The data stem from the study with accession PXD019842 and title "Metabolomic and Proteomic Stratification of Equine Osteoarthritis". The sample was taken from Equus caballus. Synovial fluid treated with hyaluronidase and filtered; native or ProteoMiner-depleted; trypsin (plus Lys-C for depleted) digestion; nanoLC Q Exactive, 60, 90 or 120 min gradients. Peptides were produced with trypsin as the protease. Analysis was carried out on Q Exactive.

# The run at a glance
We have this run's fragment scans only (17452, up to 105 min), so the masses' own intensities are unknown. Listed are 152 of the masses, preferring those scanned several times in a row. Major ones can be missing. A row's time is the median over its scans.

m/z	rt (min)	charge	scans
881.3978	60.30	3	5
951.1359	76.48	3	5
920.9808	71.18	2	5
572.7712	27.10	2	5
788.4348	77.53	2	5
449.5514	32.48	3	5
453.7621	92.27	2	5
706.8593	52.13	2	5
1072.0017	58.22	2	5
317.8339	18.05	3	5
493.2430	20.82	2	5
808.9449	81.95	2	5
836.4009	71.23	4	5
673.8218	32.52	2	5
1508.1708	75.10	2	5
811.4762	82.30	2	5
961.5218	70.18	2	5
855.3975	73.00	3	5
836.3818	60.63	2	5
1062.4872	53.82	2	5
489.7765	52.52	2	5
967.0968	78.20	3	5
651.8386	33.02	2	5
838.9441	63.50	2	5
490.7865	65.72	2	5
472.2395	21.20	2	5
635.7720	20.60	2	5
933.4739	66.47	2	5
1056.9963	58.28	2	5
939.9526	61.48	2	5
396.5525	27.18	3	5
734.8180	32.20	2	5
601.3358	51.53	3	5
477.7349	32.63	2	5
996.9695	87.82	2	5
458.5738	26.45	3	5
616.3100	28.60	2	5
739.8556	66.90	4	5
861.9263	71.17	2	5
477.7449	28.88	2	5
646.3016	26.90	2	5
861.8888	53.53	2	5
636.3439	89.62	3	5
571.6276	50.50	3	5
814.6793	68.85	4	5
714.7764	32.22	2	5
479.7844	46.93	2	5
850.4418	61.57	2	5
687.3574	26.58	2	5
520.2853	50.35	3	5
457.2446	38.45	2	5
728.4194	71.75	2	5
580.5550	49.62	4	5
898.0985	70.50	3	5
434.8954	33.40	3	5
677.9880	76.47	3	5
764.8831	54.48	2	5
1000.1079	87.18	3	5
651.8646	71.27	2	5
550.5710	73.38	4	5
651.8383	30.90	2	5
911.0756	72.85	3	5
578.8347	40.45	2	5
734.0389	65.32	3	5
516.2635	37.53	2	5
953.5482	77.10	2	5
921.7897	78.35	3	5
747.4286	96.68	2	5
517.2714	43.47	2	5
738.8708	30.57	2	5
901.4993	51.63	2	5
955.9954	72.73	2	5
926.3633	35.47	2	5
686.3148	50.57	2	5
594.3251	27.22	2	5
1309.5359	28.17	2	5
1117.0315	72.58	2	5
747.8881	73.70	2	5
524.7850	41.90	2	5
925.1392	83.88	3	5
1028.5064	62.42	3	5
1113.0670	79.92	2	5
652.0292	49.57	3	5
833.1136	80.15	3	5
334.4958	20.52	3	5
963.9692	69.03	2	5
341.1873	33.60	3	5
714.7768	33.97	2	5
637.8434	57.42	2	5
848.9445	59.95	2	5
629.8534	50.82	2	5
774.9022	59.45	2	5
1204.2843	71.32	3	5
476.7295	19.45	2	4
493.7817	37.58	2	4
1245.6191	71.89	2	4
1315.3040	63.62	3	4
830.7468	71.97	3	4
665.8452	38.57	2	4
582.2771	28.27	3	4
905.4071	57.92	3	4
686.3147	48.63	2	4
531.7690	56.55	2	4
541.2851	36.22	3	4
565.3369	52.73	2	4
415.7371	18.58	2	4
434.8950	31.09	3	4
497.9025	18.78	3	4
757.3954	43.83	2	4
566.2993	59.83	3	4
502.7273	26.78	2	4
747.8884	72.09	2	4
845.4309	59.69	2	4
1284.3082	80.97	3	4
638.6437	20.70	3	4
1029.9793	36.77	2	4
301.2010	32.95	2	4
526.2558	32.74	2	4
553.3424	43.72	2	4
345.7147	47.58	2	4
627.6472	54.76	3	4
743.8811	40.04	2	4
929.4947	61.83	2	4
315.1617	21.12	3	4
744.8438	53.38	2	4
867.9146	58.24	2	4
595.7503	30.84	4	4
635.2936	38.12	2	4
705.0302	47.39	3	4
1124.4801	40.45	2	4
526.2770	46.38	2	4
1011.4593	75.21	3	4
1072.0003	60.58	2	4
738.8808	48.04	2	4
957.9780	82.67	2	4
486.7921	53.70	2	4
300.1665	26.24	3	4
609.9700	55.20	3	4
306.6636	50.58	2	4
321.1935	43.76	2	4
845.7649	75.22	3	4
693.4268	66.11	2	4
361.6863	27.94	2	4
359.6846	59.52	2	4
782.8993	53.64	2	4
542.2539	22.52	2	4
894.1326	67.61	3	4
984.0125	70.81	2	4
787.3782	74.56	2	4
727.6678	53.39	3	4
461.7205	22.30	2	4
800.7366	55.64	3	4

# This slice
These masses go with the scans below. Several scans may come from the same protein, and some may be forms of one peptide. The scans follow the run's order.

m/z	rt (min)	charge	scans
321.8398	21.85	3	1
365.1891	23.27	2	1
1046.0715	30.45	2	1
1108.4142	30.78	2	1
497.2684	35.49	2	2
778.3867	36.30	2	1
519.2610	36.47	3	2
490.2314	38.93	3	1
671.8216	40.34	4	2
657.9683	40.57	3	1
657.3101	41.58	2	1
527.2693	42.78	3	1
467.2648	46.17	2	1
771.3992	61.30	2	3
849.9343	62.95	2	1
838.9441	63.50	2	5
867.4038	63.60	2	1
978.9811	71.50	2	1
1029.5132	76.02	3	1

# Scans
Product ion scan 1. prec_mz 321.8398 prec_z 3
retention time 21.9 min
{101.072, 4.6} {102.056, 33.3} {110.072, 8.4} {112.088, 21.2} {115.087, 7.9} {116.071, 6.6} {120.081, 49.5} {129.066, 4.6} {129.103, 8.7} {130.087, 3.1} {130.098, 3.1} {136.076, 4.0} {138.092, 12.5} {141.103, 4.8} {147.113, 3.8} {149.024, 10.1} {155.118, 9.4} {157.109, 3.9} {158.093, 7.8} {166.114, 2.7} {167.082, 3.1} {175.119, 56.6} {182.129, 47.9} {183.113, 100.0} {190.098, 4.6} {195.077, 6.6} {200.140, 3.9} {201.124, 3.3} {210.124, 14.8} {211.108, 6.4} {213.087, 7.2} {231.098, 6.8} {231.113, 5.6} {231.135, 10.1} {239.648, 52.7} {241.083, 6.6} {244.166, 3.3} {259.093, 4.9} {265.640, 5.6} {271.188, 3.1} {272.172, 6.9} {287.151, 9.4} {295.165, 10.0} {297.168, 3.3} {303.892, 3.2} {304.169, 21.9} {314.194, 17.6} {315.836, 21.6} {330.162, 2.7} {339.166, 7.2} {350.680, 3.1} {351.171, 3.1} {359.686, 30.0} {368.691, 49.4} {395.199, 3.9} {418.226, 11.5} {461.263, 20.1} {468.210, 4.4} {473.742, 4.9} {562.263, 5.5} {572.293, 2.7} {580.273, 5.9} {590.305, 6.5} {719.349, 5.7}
Interpretation: QVEEFRR [0.99]
Protein: Apolipoprotein A-IV (APOA4, A0A5F5PEE6)
Annotated peaks: 175.119 [y1+]; 166.114 [y2++]; 239.648 [y3++]; 304.169 [y4++]; 368.691 [y5++]; 418.226 [y6++]; 395.199 [b6++]; 157.109 [y1-H2O+]; 158.093 [y1-NH3+]; 314.194 [y2-NH3+]; 461.263 [y3-NH3+]; 231.135 [y3-NH3++]; 590.305 [y4-NH3+]; 295.165 [y4-H2O++]; 719.349 [y5-NH3+]; 359.686 [y5-H2O++]; 210.124 [b2-H2O+]; 211.108 [b2-NH3+]; 339.166 [b3-H2O+]; 468.210 [b4-H2O+]; 101.072 [a1+]; 200.140 [a2+]; 315.836 [precursor-H2O+++]; 231.098 [EE-CO internal]; 241.083 [EE-H2O internal]; 259.093 [EE internal]; 562.263 [EEFR internal]; 102.056 [E immonium]; 112.088 [R-NH3 immonium]; 120.081 [F immonium]

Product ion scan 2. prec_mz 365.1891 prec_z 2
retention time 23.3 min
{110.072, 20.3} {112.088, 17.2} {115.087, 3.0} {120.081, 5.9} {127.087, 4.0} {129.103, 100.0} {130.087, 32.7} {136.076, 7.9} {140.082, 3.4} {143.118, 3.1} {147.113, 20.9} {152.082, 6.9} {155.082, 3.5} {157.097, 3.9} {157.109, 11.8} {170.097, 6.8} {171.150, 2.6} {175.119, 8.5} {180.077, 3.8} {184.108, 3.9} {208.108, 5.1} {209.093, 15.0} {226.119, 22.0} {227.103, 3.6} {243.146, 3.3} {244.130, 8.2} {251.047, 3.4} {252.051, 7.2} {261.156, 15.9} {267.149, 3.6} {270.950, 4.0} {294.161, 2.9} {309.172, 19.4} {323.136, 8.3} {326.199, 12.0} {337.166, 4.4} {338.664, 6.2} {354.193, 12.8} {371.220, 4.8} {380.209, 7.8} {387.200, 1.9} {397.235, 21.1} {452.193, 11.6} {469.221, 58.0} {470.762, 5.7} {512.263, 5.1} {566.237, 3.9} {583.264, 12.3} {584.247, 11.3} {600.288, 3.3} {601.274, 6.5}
Interpretation: QPGWGGK [0.35]; alternatively other [0.65]
Protein: Na(+)/H(+) exchange regulatory cofactor NHE-RF (NHERF1, F7C1X7), if the peptide is right
Annotated peaks: 147.113 [y1+]; 261.156 [y3+]; 226.119 [b2+]; 469.221 [b4+]; 583.264 [b6+]; 129.103 [y1-H2O+]; 130.087 [y1-NH3+]; 243.146 [y3-H2O+]; 244.130 [y3-NH3+]; 208.108 [b2-H2O+]; 209.093 [b2-NH3+]; 452.193 [b4-NH3+]; 566.237 [b6-NH3+]

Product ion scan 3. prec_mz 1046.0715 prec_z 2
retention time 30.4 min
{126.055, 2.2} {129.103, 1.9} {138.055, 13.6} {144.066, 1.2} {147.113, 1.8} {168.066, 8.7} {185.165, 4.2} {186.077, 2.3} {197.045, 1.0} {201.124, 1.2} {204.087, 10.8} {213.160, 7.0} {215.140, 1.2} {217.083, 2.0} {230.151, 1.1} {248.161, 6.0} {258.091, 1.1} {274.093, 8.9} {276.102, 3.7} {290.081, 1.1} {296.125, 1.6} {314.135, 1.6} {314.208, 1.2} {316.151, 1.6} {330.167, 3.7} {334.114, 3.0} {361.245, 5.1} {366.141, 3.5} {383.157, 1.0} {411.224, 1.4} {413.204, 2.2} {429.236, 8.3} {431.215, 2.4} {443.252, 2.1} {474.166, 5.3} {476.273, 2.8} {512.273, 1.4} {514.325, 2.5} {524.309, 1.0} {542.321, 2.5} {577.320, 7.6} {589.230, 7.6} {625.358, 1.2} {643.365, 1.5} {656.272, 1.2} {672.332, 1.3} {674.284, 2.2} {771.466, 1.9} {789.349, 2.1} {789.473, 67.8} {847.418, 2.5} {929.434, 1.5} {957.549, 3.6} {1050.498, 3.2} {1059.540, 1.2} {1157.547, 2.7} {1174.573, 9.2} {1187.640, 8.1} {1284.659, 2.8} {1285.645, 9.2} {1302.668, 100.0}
Interpretation: unknown

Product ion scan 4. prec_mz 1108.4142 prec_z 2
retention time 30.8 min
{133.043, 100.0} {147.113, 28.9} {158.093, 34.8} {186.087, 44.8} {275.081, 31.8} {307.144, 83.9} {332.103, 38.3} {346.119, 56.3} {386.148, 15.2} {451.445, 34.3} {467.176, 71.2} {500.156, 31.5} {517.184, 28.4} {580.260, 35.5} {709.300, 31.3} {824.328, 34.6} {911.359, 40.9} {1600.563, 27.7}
Interpretation: NAC[Carbamidomethyl]NGVNDC[Carbamidomethyl]GDQSDELC[Carbamidomethyl]C[Carbamidomethyl]K [0.99]
Protein: Complement factor I (CFI, A0A9L0RE17)
Annotated peaks: 147.113 [y1+]; 307.144 [y2+]; 467.176 [y3+]; 580.260 [y4+]; 709.300 [y5+]; 824.328 [y6+]; 911.359 [y7+]; 1600.563 [y13+]; 186.087 [b2+]; 346.119 [b3+]; 517.184 [b5+]; 500.156 [b5-NH3+]; 158.093 [a2+]; 275.081 [C[Carbamidomethyl]N internal]; 332.103 [C[Carbamidomethyl]NG internal]; 133.043 [C(cam) immonium]

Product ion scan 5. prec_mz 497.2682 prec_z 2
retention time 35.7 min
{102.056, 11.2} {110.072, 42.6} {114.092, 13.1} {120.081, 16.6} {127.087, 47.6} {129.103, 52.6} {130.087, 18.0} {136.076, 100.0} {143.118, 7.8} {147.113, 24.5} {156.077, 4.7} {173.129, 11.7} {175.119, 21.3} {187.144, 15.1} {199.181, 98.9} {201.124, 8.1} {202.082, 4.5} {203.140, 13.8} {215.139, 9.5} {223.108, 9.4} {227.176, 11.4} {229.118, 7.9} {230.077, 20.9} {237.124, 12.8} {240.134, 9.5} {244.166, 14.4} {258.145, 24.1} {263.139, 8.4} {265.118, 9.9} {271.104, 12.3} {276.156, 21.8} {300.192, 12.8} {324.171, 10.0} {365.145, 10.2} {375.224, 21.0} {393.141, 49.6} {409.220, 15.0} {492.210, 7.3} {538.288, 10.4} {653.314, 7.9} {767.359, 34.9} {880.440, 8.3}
Interpretation: LINDYVEK [0.99]
Protein: Serpin family A member 3 (SERPINA3, F6ZLR1)
Annotated peaks: 147.113 [y1+]; 276.156 [y2+]; 375.224 [y3+]; 538.288 [y4+]; 653.314 [y5+]; 767.359 [y6+]; 880.440 [y7+]; 227.176 [b2+]; 129.103 [y1-H2O+]; 130.087 [y1-NH3+]; 258.145 [y2-H2O+]; 199.181 [a2+]; 201.124 [VE-CO internal]; 202.082 [ND-CO internal]; 229.118 [VE internal]; 230.077 [ND internal]; 263.139 [YV internal]; 393.141 [NDY internal]; 492.210 [NDYV internal]; 102.056 [E immonium]; 136.076 [Y immonium]

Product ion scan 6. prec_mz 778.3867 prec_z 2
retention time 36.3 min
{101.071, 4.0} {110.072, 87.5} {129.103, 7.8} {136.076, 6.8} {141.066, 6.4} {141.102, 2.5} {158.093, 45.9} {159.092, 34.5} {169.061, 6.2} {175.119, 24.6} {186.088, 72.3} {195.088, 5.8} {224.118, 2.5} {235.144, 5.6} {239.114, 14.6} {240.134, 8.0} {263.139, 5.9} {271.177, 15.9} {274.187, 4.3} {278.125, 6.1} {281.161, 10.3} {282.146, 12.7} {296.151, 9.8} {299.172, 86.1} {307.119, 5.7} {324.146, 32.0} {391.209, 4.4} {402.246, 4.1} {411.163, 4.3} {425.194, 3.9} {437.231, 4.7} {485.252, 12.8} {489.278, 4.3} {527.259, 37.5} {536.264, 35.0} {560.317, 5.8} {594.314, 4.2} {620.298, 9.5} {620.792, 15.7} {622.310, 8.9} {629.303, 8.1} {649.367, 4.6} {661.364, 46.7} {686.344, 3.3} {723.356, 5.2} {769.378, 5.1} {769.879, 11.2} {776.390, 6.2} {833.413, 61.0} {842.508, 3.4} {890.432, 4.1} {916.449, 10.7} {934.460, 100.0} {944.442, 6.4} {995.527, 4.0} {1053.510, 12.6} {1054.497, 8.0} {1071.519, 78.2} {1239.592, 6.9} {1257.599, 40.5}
Interpretation: NALWHTGDTASQVR [0.99]
Protein: Cartilage oligomeric matrix protein (COMP, F6U3D3)
Annotated peaks: 175.119 [y1+]; 274.187 [y2+]; 402.246 [y3+]; 489.278 [y4+]; 560.317 [y5+]; 661.364 [y6+]; 776.390 [y7+]; 833.413 [y8+]; 934.460 [y9+]; 1071.519 [y10+]; 536.264 [y10++]; 1257.599 [y11+]; 629.303 [y11++]; 186.088 [b2+]; 299.172 [b3+]; 485.252 [b4+]; 622.310 [b5+]; 723.356 [b6+]; 916.449 [y9-H2O+]; 1053.510 [y10-H2O+]; 1054.497 [y10-NH3+]; 527.259 [y10-H2O++]; 1239.592 [y11-H2O+]; 620.298 [y11-H2O++]; 620.792 [y11-NH3++]; 169.061 [b2-NH3+]; 281.161 [b3-H2O+]; 282.146 [b3-NH3+]; 158.093 [a2+]; 271.177 [a3+]; 594.314 [a5+]; 769.378 [precursor-H2O++]; 769.879 [precursor-NH3++]; 239.114 [HT internal]; 296.151 [WH-CO internal]; 324.146 [WH internal]; 411.163 [HTGD internal]; 425.194 [WHT internal]; 437.231 [LWH internal]; 101.071 [Q immonium]; 110.072 [H immonium]; 159.092 [W immonium]

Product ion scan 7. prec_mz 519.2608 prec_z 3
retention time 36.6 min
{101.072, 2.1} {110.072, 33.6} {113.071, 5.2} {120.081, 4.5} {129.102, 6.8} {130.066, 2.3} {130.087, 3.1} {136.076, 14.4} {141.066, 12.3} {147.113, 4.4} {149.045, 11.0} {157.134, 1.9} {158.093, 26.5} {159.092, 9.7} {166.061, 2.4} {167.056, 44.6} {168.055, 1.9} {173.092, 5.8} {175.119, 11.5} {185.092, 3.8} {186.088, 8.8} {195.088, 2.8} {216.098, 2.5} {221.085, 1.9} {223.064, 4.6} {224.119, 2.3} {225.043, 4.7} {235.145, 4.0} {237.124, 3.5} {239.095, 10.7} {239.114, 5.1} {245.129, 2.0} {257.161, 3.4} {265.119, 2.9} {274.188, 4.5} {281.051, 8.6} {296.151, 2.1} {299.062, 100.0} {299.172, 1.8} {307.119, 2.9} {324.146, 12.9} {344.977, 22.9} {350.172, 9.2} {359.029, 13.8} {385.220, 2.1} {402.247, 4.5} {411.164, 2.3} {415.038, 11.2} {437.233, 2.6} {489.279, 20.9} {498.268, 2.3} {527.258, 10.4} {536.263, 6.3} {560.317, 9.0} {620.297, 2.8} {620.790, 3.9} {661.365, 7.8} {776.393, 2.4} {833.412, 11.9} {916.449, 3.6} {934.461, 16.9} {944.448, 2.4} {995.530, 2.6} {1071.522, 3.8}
Same neutral mass as scan 6, at another charge and at about the same time. The peaks in common include that scan's y4+, y5+, y6+, y7+, y8+, y9+, y10+ and y10++.
Interpretation: NALWHTGDTASQVR [0.99]
Protein: Cartilage oligomeric matrix protein (COMP, F6U3D3)
Annotated peaks: 175.119 [y1+]; 274.188 [y2+]; 402.247 [y3+]; 489.279 [y4+]; 560.317 [y5+]; 661.365 [y6+]; 776.393 [y7+]; 833.412 [y8+]; 934.461 [y9+]; 1071.522 [y10+]; 536.263 [y10++]; 186.088 [b2+]; 299.172 [b3+]; 257.161 [y2-NH3+]; 385.220 [y3-NH3+]; 916.449 [y9-H2O+]; 527.258 [y10-H2O++]; 620.297 [y11-H2O++]; 620.790 [y11-NH3++]; 158.093 [a2+]; 411.164 [HTGD internal]; 437.233 [LWH internal]; 101.072 [Q immonium]; 110.072 [H immonium]; 159.092 [W immonium]

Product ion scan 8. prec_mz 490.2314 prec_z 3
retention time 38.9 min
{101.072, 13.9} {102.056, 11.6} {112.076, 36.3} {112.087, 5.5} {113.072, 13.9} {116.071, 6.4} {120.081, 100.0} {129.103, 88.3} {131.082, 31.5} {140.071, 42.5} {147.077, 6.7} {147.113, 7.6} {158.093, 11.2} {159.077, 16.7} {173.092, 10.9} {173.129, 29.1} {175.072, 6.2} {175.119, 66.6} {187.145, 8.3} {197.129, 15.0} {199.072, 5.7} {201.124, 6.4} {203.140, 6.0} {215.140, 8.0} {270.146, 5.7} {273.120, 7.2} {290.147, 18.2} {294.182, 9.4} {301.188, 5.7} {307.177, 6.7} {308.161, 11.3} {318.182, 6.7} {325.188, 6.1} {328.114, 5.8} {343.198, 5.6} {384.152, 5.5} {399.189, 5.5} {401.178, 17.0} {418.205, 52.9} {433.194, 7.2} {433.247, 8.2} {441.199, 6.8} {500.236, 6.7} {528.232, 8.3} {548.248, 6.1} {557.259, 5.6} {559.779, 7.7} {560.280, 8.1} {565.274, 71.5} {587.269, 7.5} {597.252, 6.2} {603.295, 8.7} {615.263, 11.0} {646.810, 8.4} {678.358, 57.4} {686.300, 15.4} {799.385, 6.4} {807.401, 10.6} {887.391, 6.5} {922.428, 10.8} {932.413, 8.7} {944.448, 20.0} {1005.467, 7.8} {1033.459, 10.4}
Interpretation: [Carbamidomethyl]-ASSIMDELFQDR [0.25]; alternatively ASSIM[Carbamidomethyl]DELFQDR [0.20]; alternatively other [0.55]
Same sequence; the site is what is uncertain.
Protein: Clusterin (CLU, Q29482), if the peptide is right
Annotated peaks, assuming the first: 175.119 [y1+]; 290.147 [y2+]; 418.205 [y3+]; 565.274 [y4+]; 678.358 [y5+]; 807.401 [y6+]; 922.428 [y7+]; 158.093 [y1-NH3+]; 273.120 [y2-NH3+]; 401.178 [y3-NH3+]; 548.248 [y4-NH3+]; 1033.459 [b9-H2O+]; 101.072 [a1+]; 147.077 [SS-CO internal]; 173.129 [SI-CO internal]; 175.072 [SS internal]; 201.124 [SI internal]; 102.056 [E immonium]; 112.087 [R-NH3 immonium]; 120.081 [F immonium]

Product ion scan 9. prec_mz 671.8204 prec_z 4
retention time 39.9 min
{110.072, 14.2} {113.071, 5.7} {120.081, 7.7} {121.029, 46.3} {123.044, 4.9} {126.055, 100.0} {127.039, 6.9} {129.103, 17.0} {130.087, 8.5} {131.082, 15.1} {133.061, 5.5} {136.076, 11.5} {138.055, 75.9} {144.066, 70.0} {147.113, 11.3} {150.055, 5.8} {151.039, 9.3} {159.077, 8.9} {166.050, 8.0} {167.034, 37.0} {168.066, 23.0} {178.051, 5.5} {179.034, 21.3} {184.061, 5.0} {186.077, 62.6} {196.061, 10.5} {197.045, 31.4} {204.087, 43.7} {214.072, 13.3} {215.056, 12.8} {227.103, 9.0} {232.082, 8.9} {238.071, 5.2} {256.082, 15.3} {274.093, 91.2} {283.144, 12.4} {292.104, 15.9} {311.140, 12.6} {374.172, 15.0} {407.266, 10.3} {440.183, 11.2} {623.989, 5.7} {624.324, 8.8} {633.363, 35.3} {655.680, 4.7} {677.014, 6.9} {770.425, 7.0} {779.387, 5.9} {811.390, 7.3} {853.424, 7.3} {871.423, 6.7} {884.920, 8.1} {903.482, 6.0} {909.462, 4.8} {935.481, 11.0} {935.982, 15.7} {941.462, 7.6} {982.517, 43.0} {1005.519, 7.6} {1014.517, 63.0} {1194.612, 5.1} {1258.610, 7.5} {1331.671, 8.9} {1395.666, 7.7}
Interpretation: ASPTRPSSM[Oxidation]VVEHPEFLK and O-linked sugar of composition HexNAc1Hex1NeuAc1 (+656.228 Da), position not fixed by the fragments [0.90]
Protein: Gelsolin (GSN, A0A9L0TSS0)
Annotated peaks: 147.113 [y1+]; 407.266 [y3+]; 633.363 [y5+]; 770.425 [y6+]; 1331.671 [y11+]; 935.481 [y16++]; 623.989 [y16+++]; 159.077 [b2+]; 1258.610 [b12+]; 1395.666 [b13+]; 811.390 [b15++]; 884.920 [b16++]; 941.462 [b17++]; 129.103 [y1-H2O+]; 130.087 [y1-NH3+]; 903.482 [y16-CH4SO++]; 1194.612 [b12-CH4SO+]; 131.082 [a2+]; 138.055 [oxonium HexNAc fragment]; 144.066 [oxonium HexNAc fragment]; 168.066 [oxonium HexNAc-2H2O]; 186.077 [oxonium HexNAc-H2O]; 204.087 [oxonium HexNAc]; 274.093 [oxonium NeuAc-H2O]; 292.104 [oxonium NeuAc]; 1014.517 [Y0++]; 227.103 [PE internal]; 374.172 [PEF internal]; 110.072 [H immonium]; 120.081 [F immonium]; 624.324 [y16+++ iso1]; 935.982 [y16++ iso1]

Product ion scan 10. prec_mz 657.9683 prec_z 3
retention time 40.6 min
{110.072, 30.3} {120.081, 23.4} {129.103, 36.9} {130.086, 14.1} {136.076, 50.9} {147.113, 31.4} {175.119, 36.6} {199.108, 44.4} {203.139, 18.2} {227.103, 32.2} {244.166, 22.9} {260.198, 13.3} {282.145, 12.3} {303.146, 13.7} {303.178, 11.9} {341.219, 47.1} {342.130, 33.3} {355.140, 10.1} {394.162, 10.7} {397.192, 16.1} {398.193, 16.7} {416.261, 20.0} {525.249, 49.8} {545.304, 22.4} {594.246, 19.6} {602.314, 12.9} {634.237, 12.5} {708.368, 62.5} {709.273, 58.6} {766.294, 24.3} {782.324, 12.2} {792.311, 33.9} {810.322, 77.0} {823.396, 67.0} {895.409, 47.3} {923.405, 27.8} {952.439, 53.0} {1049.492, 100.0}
Interpretation: YRC[Carbamidomethyl]NDTIPEDYEIQR [0.99]
Protein: Cartilage oligomeric matrix protein (COMP, F6U3D3)
Annotated peaks: 175.119 [y1+]; 303.178 [y2+]; 416.261 [y3+]; 545.304 [y4+]; 708.368 [y5+]; 823.396 [y6+]; 952.439 [y7+]; 1049.492 [y8+]; 525.249 [y8++]; 594.246 [b4+]; 709.273 [b5+]; 355.140 [b5++]; 810.322 [b6+]; 923.405 [b7+]; 303.146 [b2-NH3+]; 792.311 [b6-H2O+]; 782.324 [a6+]; 895.409 [a7+]; 199.108 [PE-CO internal]; 227.103 [PE internal]; 342.130 [PED internal]; 634.237 [PEDYE internal]; 136.076 [Y immonium]

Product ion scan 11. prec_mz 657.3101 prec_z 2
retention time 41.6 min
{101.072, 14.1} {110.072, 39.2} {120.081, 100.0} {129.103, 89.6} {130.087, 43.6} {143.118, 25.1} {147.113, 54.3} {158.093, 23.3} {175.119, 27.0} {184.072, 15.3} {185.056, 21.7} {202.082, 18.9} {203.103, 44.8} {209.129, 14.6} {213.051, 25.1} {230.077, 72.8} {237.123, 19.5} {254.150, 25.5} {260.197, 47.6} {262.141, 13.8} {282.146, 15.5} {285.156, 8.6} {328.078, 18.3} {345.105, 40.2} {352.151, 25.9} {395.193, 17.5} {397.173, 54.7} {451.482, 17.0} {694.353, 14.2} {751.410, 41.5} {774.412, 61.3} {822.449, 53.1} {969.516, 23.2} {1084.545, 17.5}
Interpretation: NDDFASFRVDK [0.99]
Protein: Histidine-rich glycoprotein (hrg, A0A915VF08)
Annotated peaks: 147.113 [y1+]; 262.141 [y2+]; 751.410 [y6+]; 822.449 [y7+]; 969.516 [y8+]; 1084.545 [y9+]; 230.077 [b2+]; 345.105 [b3+]; 129.103 [y1-H2O+]; 130.087 [y1-NH3+]; 213.051 [b2-NH3+]; 328.078 [b3-NH3+]; 202.082 [a2+]; 120.081 [F immonium]

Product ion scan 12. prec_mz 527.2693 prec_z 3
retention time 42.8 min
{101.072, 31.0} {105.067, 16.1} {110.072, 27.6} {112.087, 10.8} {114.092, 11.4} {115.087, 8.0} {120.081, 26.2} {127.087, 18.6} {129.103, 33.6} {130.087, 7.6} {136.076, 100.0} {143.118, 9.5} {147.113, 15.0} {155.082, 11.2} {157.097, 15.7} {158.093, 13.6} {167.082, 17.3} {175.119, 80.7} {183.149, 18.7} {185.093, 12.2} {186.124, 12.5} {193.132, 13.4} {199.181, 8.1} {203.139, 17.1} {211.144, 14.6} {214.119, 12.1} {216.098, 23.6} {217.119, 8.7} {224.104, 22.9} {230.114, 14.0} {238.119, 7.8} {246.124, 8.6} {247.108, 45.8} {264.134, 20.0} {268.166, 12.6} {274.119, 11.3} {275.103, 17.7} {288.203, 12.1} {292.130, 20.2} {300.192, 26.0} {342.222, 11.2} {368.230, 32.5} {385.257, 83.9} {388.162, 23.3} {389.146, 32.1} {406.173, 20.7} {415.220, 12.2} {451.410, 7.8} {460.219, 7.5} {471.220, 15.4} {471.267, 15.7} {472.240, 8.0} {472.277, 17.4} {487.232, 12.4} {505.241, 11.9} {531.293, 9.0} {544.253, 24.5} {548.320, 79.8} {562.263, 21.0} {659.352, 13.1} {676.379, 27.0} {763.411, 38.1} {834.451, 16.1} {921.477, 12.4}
Interpretation: QYNVGPSASQYPLR [0.99]
Protein: Fibronectin (FN1, Q28377)
Annotated peaks: 175.119 [y1+]; 288.203 [y2+]; 385.257 [y3+]; 193.132 [y3++]; 548.320 [y4+]; 676.379 [y5+]; 763.411 [y6+]; 834.451 [y7+]; 921.477 [y8+]; 292.130 [b2+]; 406.173 [b3+]; 505.241 [b4+]; 562.263 [b5+]; 158.093 [y1-NH3+]; 368.230 [y3-NH3+]; 531.293 [y4-NH3+]; 659.352 [y5-NH3+]; 274.119 [b2-H2O+]; 275.103 [b2-NH3+]; 388.162 [b3-H2O+]; 389.146 [b3-NH3+]; 487.232 [b4-H2O+]; 544.253 [b5-H2O+]; 101.072 [a1+]; 264.134 [a2+]; 127.087 [GP-CO internal]; 129.103 [VG-CO internal]; 155.082 [GP internal]; 157.097 [VG internal]; 167.082 [PS-H2O internal]; 183.149 [PL-CO internal]; 185.093 [PS internal]; 186.124 [NV-CO internal]; 211.144 [PL internal]; 214.119 [NV internal]; 216.098 [SQ internal]; 471.220 [PSASQ internal]; 112.087 [R-NH3 immonium]; 136.076 [Y immonium]

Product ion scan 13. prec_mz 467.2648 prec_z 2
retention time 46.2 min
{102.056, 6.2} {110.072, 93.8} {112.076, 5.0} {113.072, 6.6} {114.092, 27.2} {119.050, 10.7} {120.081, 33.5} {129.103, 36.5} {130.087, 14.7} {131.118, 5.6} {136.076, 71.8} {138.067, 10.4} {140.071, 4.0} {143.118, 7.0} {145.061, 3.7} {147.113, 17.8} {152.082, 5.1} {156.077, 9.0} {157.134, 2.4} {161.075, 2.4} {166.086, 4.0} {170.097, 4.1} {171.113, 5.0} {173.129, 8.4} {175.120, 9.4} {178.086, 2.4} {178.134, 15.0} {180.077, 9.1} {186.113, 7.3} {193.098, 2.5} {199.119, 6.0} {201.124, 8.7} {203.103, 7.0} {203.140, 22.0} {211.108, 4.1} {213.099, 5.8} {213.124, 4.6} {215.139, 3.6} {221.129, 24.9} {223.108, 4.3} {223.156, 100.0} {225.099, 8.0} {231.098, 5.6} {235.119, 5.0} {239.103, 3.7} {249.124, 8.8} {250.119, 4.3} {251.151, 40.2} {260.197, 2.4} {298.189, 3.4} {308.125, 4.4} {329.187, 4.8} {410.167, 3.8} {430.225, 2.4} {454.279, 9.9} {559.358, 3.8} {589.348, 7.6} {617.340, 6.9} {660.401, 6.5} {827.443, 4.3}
Interpretation: unassigned

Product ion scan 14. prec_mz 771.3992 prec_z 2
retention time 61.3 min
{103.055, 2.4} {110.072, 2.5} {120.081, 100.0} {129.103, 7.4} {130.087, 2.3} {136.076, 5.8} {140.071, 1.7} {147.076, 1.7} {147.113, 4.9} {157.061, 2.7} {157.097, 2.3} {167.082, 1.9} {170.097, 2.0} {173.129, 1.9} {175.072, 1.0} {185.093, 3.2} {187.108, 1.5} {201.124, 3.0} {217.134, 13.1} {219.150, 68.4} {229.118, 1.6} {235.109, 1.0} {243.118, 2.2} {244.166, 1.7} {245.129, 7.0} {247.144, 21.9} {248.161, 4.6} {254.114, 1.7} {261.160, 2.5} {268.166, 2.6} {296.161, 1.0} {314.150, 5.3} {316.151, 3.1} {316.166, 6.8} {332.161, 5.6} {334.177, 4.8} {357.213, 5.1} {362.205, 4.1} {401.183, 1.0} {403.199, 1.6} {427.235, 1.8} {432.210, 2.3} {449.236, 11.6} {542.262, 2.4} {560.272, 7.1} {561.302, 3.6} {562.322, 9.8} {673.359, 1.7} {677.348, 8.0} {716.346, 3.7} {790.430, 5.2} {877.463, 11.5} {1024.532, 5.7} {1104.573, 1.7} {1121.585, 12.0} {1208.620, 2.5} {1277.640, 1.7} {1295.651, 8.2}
Interpretation: FVSSPFSLDLSNTK [0.99]
Protein: C4a anaphylatoxin (LOC100059239, A0A9L0R7H5)
Annotated peaks: 147.113 [y1+]; 248.161 [y2+]; 362.205 [y3+]; 449.236 [y4+]; 562.322 [y5+]; 677.348 [y6+]; 790.430 [y7+]; 877.463 [y8+]; 1024.532 [y9+]; 1121.585 [y10+]; 561.302 [y10++]; 1208.620 [y11+]; 1295.651 [y12+]; 247.144 [b2+]; 334.177 [b3+]; 129.103 [y1-H2O+]; 130.087 [y1-NH3+]; 432.210 [y4-NH3+]; 1277.640 [y12-H2O+]; 316.166 [b3-H2O+]; 403.199 [b4-H2O+]; 219.150 [a2+]; 147.076 [SS-CO internal]; 157.061 [SS-H2O internal]; 157.097 [SP-CO internal]; 167.082 [SP-H2O internal]; 173.129 [SL-CO internal]; 175.072 [SS internal]; 185.093 [SP internal]; 187.108 [VS internal]; 201.124 [SL internal]; 217.134 [PF-CO internal]; 229.118 [LD internal]; 235.109 [FS internal]; 245.129 [PF internal]; 314.150 [SPF-H2O internal]; 316.151 [SLD internal]; 332.161 [SPF internal]; 560.272 [PFSLD internal]; 673.359 [PFSLDL internal]; 120.081 [F immonium]

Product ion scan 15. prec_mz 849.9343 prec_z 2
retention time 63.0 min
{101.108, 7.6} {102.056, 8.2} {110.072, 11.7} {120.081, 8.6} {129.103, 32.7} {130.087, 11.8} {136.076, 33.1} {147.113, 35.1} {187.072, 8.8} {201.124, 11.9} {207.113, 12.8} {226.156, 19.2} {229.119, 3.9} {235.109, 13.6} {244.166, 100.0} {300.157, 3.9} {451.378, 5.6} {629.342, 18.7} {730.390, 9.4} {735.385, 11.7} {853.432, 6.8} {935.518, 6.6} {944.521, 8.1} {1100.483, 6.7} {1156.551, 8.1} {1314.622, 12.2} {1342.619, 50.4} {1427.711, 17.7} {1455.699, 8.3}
Interpretation: ADLSYDVGVSALEIPK and a sodium ion in place of a proton (+21.982 Da), position not fixed by the fragments [0.40]; alternatively other [0.60]
Protein: Histidine-rich glycoprotein (hrg, A0A915VF08), if the peptide is right
Annotated peaks: 147.113 [y1+]; 244.166 [y2+]; 187.072 [b2+]; 300.157 [b3+]; 1100.483 [b11+]; 1342.619 [b13+]; 1455.699 [b14+]; 129.103 [y1-H2O+]; 130.087 [y1-NH3+]; 226.156 [y2-H2O+]; 1314.622 [a13+]; 1427.711 [a14+]; 201.124 [LS internal]; 229.119 [DL internal]; 101.108 [K immonium]; 102.056 [E immonium]; 136.076 [Y immonium]

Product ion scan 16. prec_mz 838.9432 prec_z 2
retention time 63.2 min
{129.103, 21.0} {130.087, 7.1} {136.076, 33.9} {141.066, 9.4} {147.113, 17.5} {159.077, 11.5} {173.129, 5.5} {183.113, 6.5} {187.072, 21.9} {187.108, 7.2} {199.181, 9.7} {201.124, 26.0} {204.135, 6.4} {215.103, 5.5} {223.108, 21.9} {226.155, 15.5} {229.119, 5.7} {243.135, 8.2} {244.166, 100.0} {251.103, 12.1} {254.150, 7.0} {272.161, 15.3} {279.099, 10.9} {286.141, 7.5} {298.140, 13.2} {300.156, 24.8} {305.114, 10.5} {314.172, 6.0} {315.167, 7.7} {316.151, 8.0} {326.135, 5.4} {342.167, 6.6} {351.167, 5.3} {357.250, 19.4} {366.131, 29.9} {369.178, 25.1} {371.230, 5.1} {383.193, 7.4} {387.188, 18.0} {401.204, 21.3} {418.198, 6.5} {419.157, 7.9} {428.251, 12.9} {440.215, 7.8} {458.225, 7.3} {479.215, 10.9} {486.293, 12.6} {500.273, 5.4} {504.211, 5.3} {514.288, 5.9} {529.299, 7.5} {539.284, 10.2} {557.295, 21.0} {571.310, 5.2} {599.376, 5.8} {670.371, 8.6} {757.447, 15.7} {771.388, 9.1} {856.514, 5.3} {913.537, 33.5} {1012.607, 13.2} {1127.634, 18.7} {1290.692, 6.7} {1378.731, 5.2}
Interpretation: ADLSYDVGVSALEIPK [0.99]
Protein: Histidine-rich glycoprotein (hrg, A0A915VF08)
Annotated peaks: 147.113 [y1+]; 244.166 [y2+]; 357.250 [y3+]; 486.293 [y4+]; 599.376 [y5+]; 757.447 [y7+]; 856.514 [y8+]; 913.537 [y9+]; 1012.607 [y10+]; 1127.634 [y11+]; 1290.692 [y12+]; 187.072 [b2+]; 300.156 [b3+]; 387.188 [b4+]; 129.103 [y1-H2O+]; 130.087 [y1-NH3+]; 226.155 [y2-H2O+]; 369.178 [b4-H2O+]; 159.077 [a2+]; 272.161 [a3+]; 173.129 [LS-CO internal]; 183.113 [LS-H2O internal]; 187.108 [VS internal]; 201.124 [LS internal]; 215.103 [DV internal]; 223.108 [SY-CO internal]; 229.119 [DL internal]; 243.135 [LE internal]; 251.103 [SY internal]; 279.099 [YD internal]; 298.140 [DLS-H2O internal]; 314.172 [ALE internal]; 315.167 [GVSA internal]; 316.151 [DLS internal]; 366.131 [SYD internal]; 371.230 [VSAL internal]; 401.204 [SALE internal]; 479.215 [DLSY internal]; 136.076 [Y immonium]

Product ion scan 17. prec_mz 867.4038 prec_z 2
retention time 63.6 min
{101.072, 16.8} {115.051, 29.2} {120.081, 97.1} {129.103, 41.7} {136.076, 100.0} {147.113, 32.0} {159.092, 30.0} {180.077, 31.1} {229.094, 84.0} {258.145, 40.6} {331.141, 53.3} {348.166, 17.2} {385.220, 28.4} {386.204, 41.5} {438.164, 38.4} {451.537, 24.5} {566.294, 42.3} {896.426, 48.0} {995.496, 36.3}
Interpretation: GGNFESFVGSWYQQK [0.90]
Protein: Immmunoglobulin lambda light chain variable region (IGL, A0A0A1E927)
Annotated peaks: 147.113 [y1+]; 566.294 [y4+]; 896.426 [y7+]; 995.496 [y8+]; 115.051 [b2+]; 229.094 [b3+]; 129.103 [y1-H2O+]; 258.145 [y2-NH3+]; 385.220 [y3-H2O+]; 386.204 [y3-NH3+]; 331.141 [GSW internal]; 101.072 [Q immonium]; 120.081 [F immonium]; 136.076 [Y immonium]; 159.092 [W immonium]

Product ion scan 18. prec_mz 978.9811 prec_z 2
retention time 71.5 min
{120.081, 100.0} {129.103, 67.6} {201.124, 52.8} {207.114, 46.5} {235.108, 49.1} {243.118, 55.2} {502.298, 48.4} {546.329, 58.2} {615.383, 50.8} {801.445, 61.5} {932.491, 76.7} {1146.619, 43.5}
Interpretation: FSLSC[Carbamidomethyl]SETLMGELGNIAK [0.90]
Protein: Guanine deaminase (GDA, A0A9L0RZV4)
Annotated peaks: 502.298 [y5+]; 615.383 [y6+]; 801.445 [y8+]; 932.491 [y9+]; 1146.619 [y11+]; 235.108 [b2+]; 129.103 [y1-H2O+]; 201.124 [y2-NH3+]; 207.114 [a2+]; 120.081 [F immonium]

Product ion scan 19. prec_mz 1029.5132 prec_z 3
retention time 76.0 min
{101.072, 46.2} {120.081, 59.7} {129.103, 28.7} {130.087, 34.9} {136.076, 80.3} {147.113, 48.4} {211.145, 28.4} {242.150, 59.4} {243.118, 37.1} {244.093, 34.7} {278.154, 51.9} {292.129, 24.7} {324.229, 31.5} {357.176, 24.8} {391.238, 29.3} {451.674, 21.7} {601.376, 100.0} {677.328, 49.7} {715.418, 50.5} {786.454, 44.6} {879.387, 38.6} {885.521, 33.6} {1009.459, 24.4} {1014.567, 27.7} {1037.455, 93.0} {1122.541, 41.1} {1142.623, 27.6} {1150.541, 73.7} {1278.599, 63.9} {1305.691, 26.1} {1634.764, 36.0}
Interpretation: RIYEDSDSALQLQDFYQEVANPLLMK [0.99]
Protein: Inter-alpha-trypsin inhibitor heavy chain 4 (ITIH4, A0A3Q2H3F6)
Annotated peaks: 147.113 [y1+]; 278.154 [y2+]; 391.238 [y3+]; 601.376 [y5+]; 715.418 [y6+]; 786.454 [y7+]; 885.521 [y8+]; 1014.567 [y9+]; 1142.623 [y10+]; 1305.691 [y11+]; 677.328 [b5+]; 879.387 [b7+]; 1037.455 [b9+]; 1150.541 [b10+]; 1278.599 [b11+]; 1634.764 [b14+]; 129.103 [y1-H2O+]; 130.087 [y1-NH3+]; 1009.459 [a9+]; 1122.541 [a10+]; 211.145 [PL internal]; 242.150 [LQ internal]; 244.093 [QD internal]; 292.129 [YQ internal]; 324.229 [PLL internal]; 357.176 [LQD internal]; 101.072 [Q immonium]; 120.081 [F immonium]; 136.076 [Y immonium]

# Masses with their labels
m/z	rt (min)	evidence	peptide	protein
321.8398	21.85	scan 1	QVEEFRR	APOA4
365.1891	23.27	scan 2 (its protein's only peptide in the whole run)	QPGWGGK (only a guess)	NHERF1, if the peptide is right (rests on one peptide)
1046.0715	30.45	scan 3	not assigned	-
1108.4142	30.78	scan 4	NAC[Carbamidomethyl]NGVNDC[Carbamidomethyl]GDQSDELC[Carbamidomethyl]C[Carbamidomethyl]K	CFI
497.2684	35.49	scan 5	LINDYVEK	SERPINA3
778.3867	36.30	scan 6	NALWHTGDTASQVR	COMP
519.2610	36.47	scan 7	NALWHTGDTASQVR	COMP
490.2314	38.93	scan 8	[Carbamidomethyl]-ASSIMDELFQDR (only a guess)	CLU, if the peptide is right
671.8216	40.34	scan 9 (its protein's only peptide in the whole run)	ASPTRPSSM[Oxidation]VVEHPEFLK with O-linked sugar of composition HexNAc1Hex1NeuAc1 (+656.228 Da); the site is not settled	GSN (rests on one peptide)
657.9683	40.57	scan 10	YRC[Carbamidomethyl]NDTIPEDYEIQR	COMP
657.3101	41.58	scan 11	NDDFASFRVDK	hrg
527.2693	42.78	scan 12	QYNVGPSASQYPLR	FN1
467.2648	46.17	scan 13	not assigned	-
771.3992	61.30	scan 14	FVSSPFSLDLSNTK	C4a anaphylatoxin (A0A9L0R7H5)
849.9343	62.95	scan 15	ADLSYDVGVSALEIPK with a sodium ion in place of a proton (+21.982 Da); the site is not settled (only a guess)	hrg, if the peptide is right
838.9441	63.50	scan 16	ADLSYDVGVSALEIPK	hrg
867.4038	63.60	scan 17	GGNFESFVGSWYQQK	IGL
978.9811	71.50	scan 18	FSLSC[Carbamidomethyl]SETLMGELGNIAK	GDA
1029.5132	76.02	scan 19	RIYEDSDSALQLQDFYQEVANPLLMK	ITIH4

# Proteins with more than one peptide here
- Scans 6, 7 and 10: 2 peptides of Cartilage oligomeric matrix protein (COMP, F6U3D3). These scans cover residues 656-669 and 743-757 of its 761 residues.
- Scans 11 and 16: 2 peptides of Histidine-rich glycoprotein (hrg, A0A915VF08). These scans cover residues 172-182 and 223-238 of its 509 residues. Scan 15 may belong here too.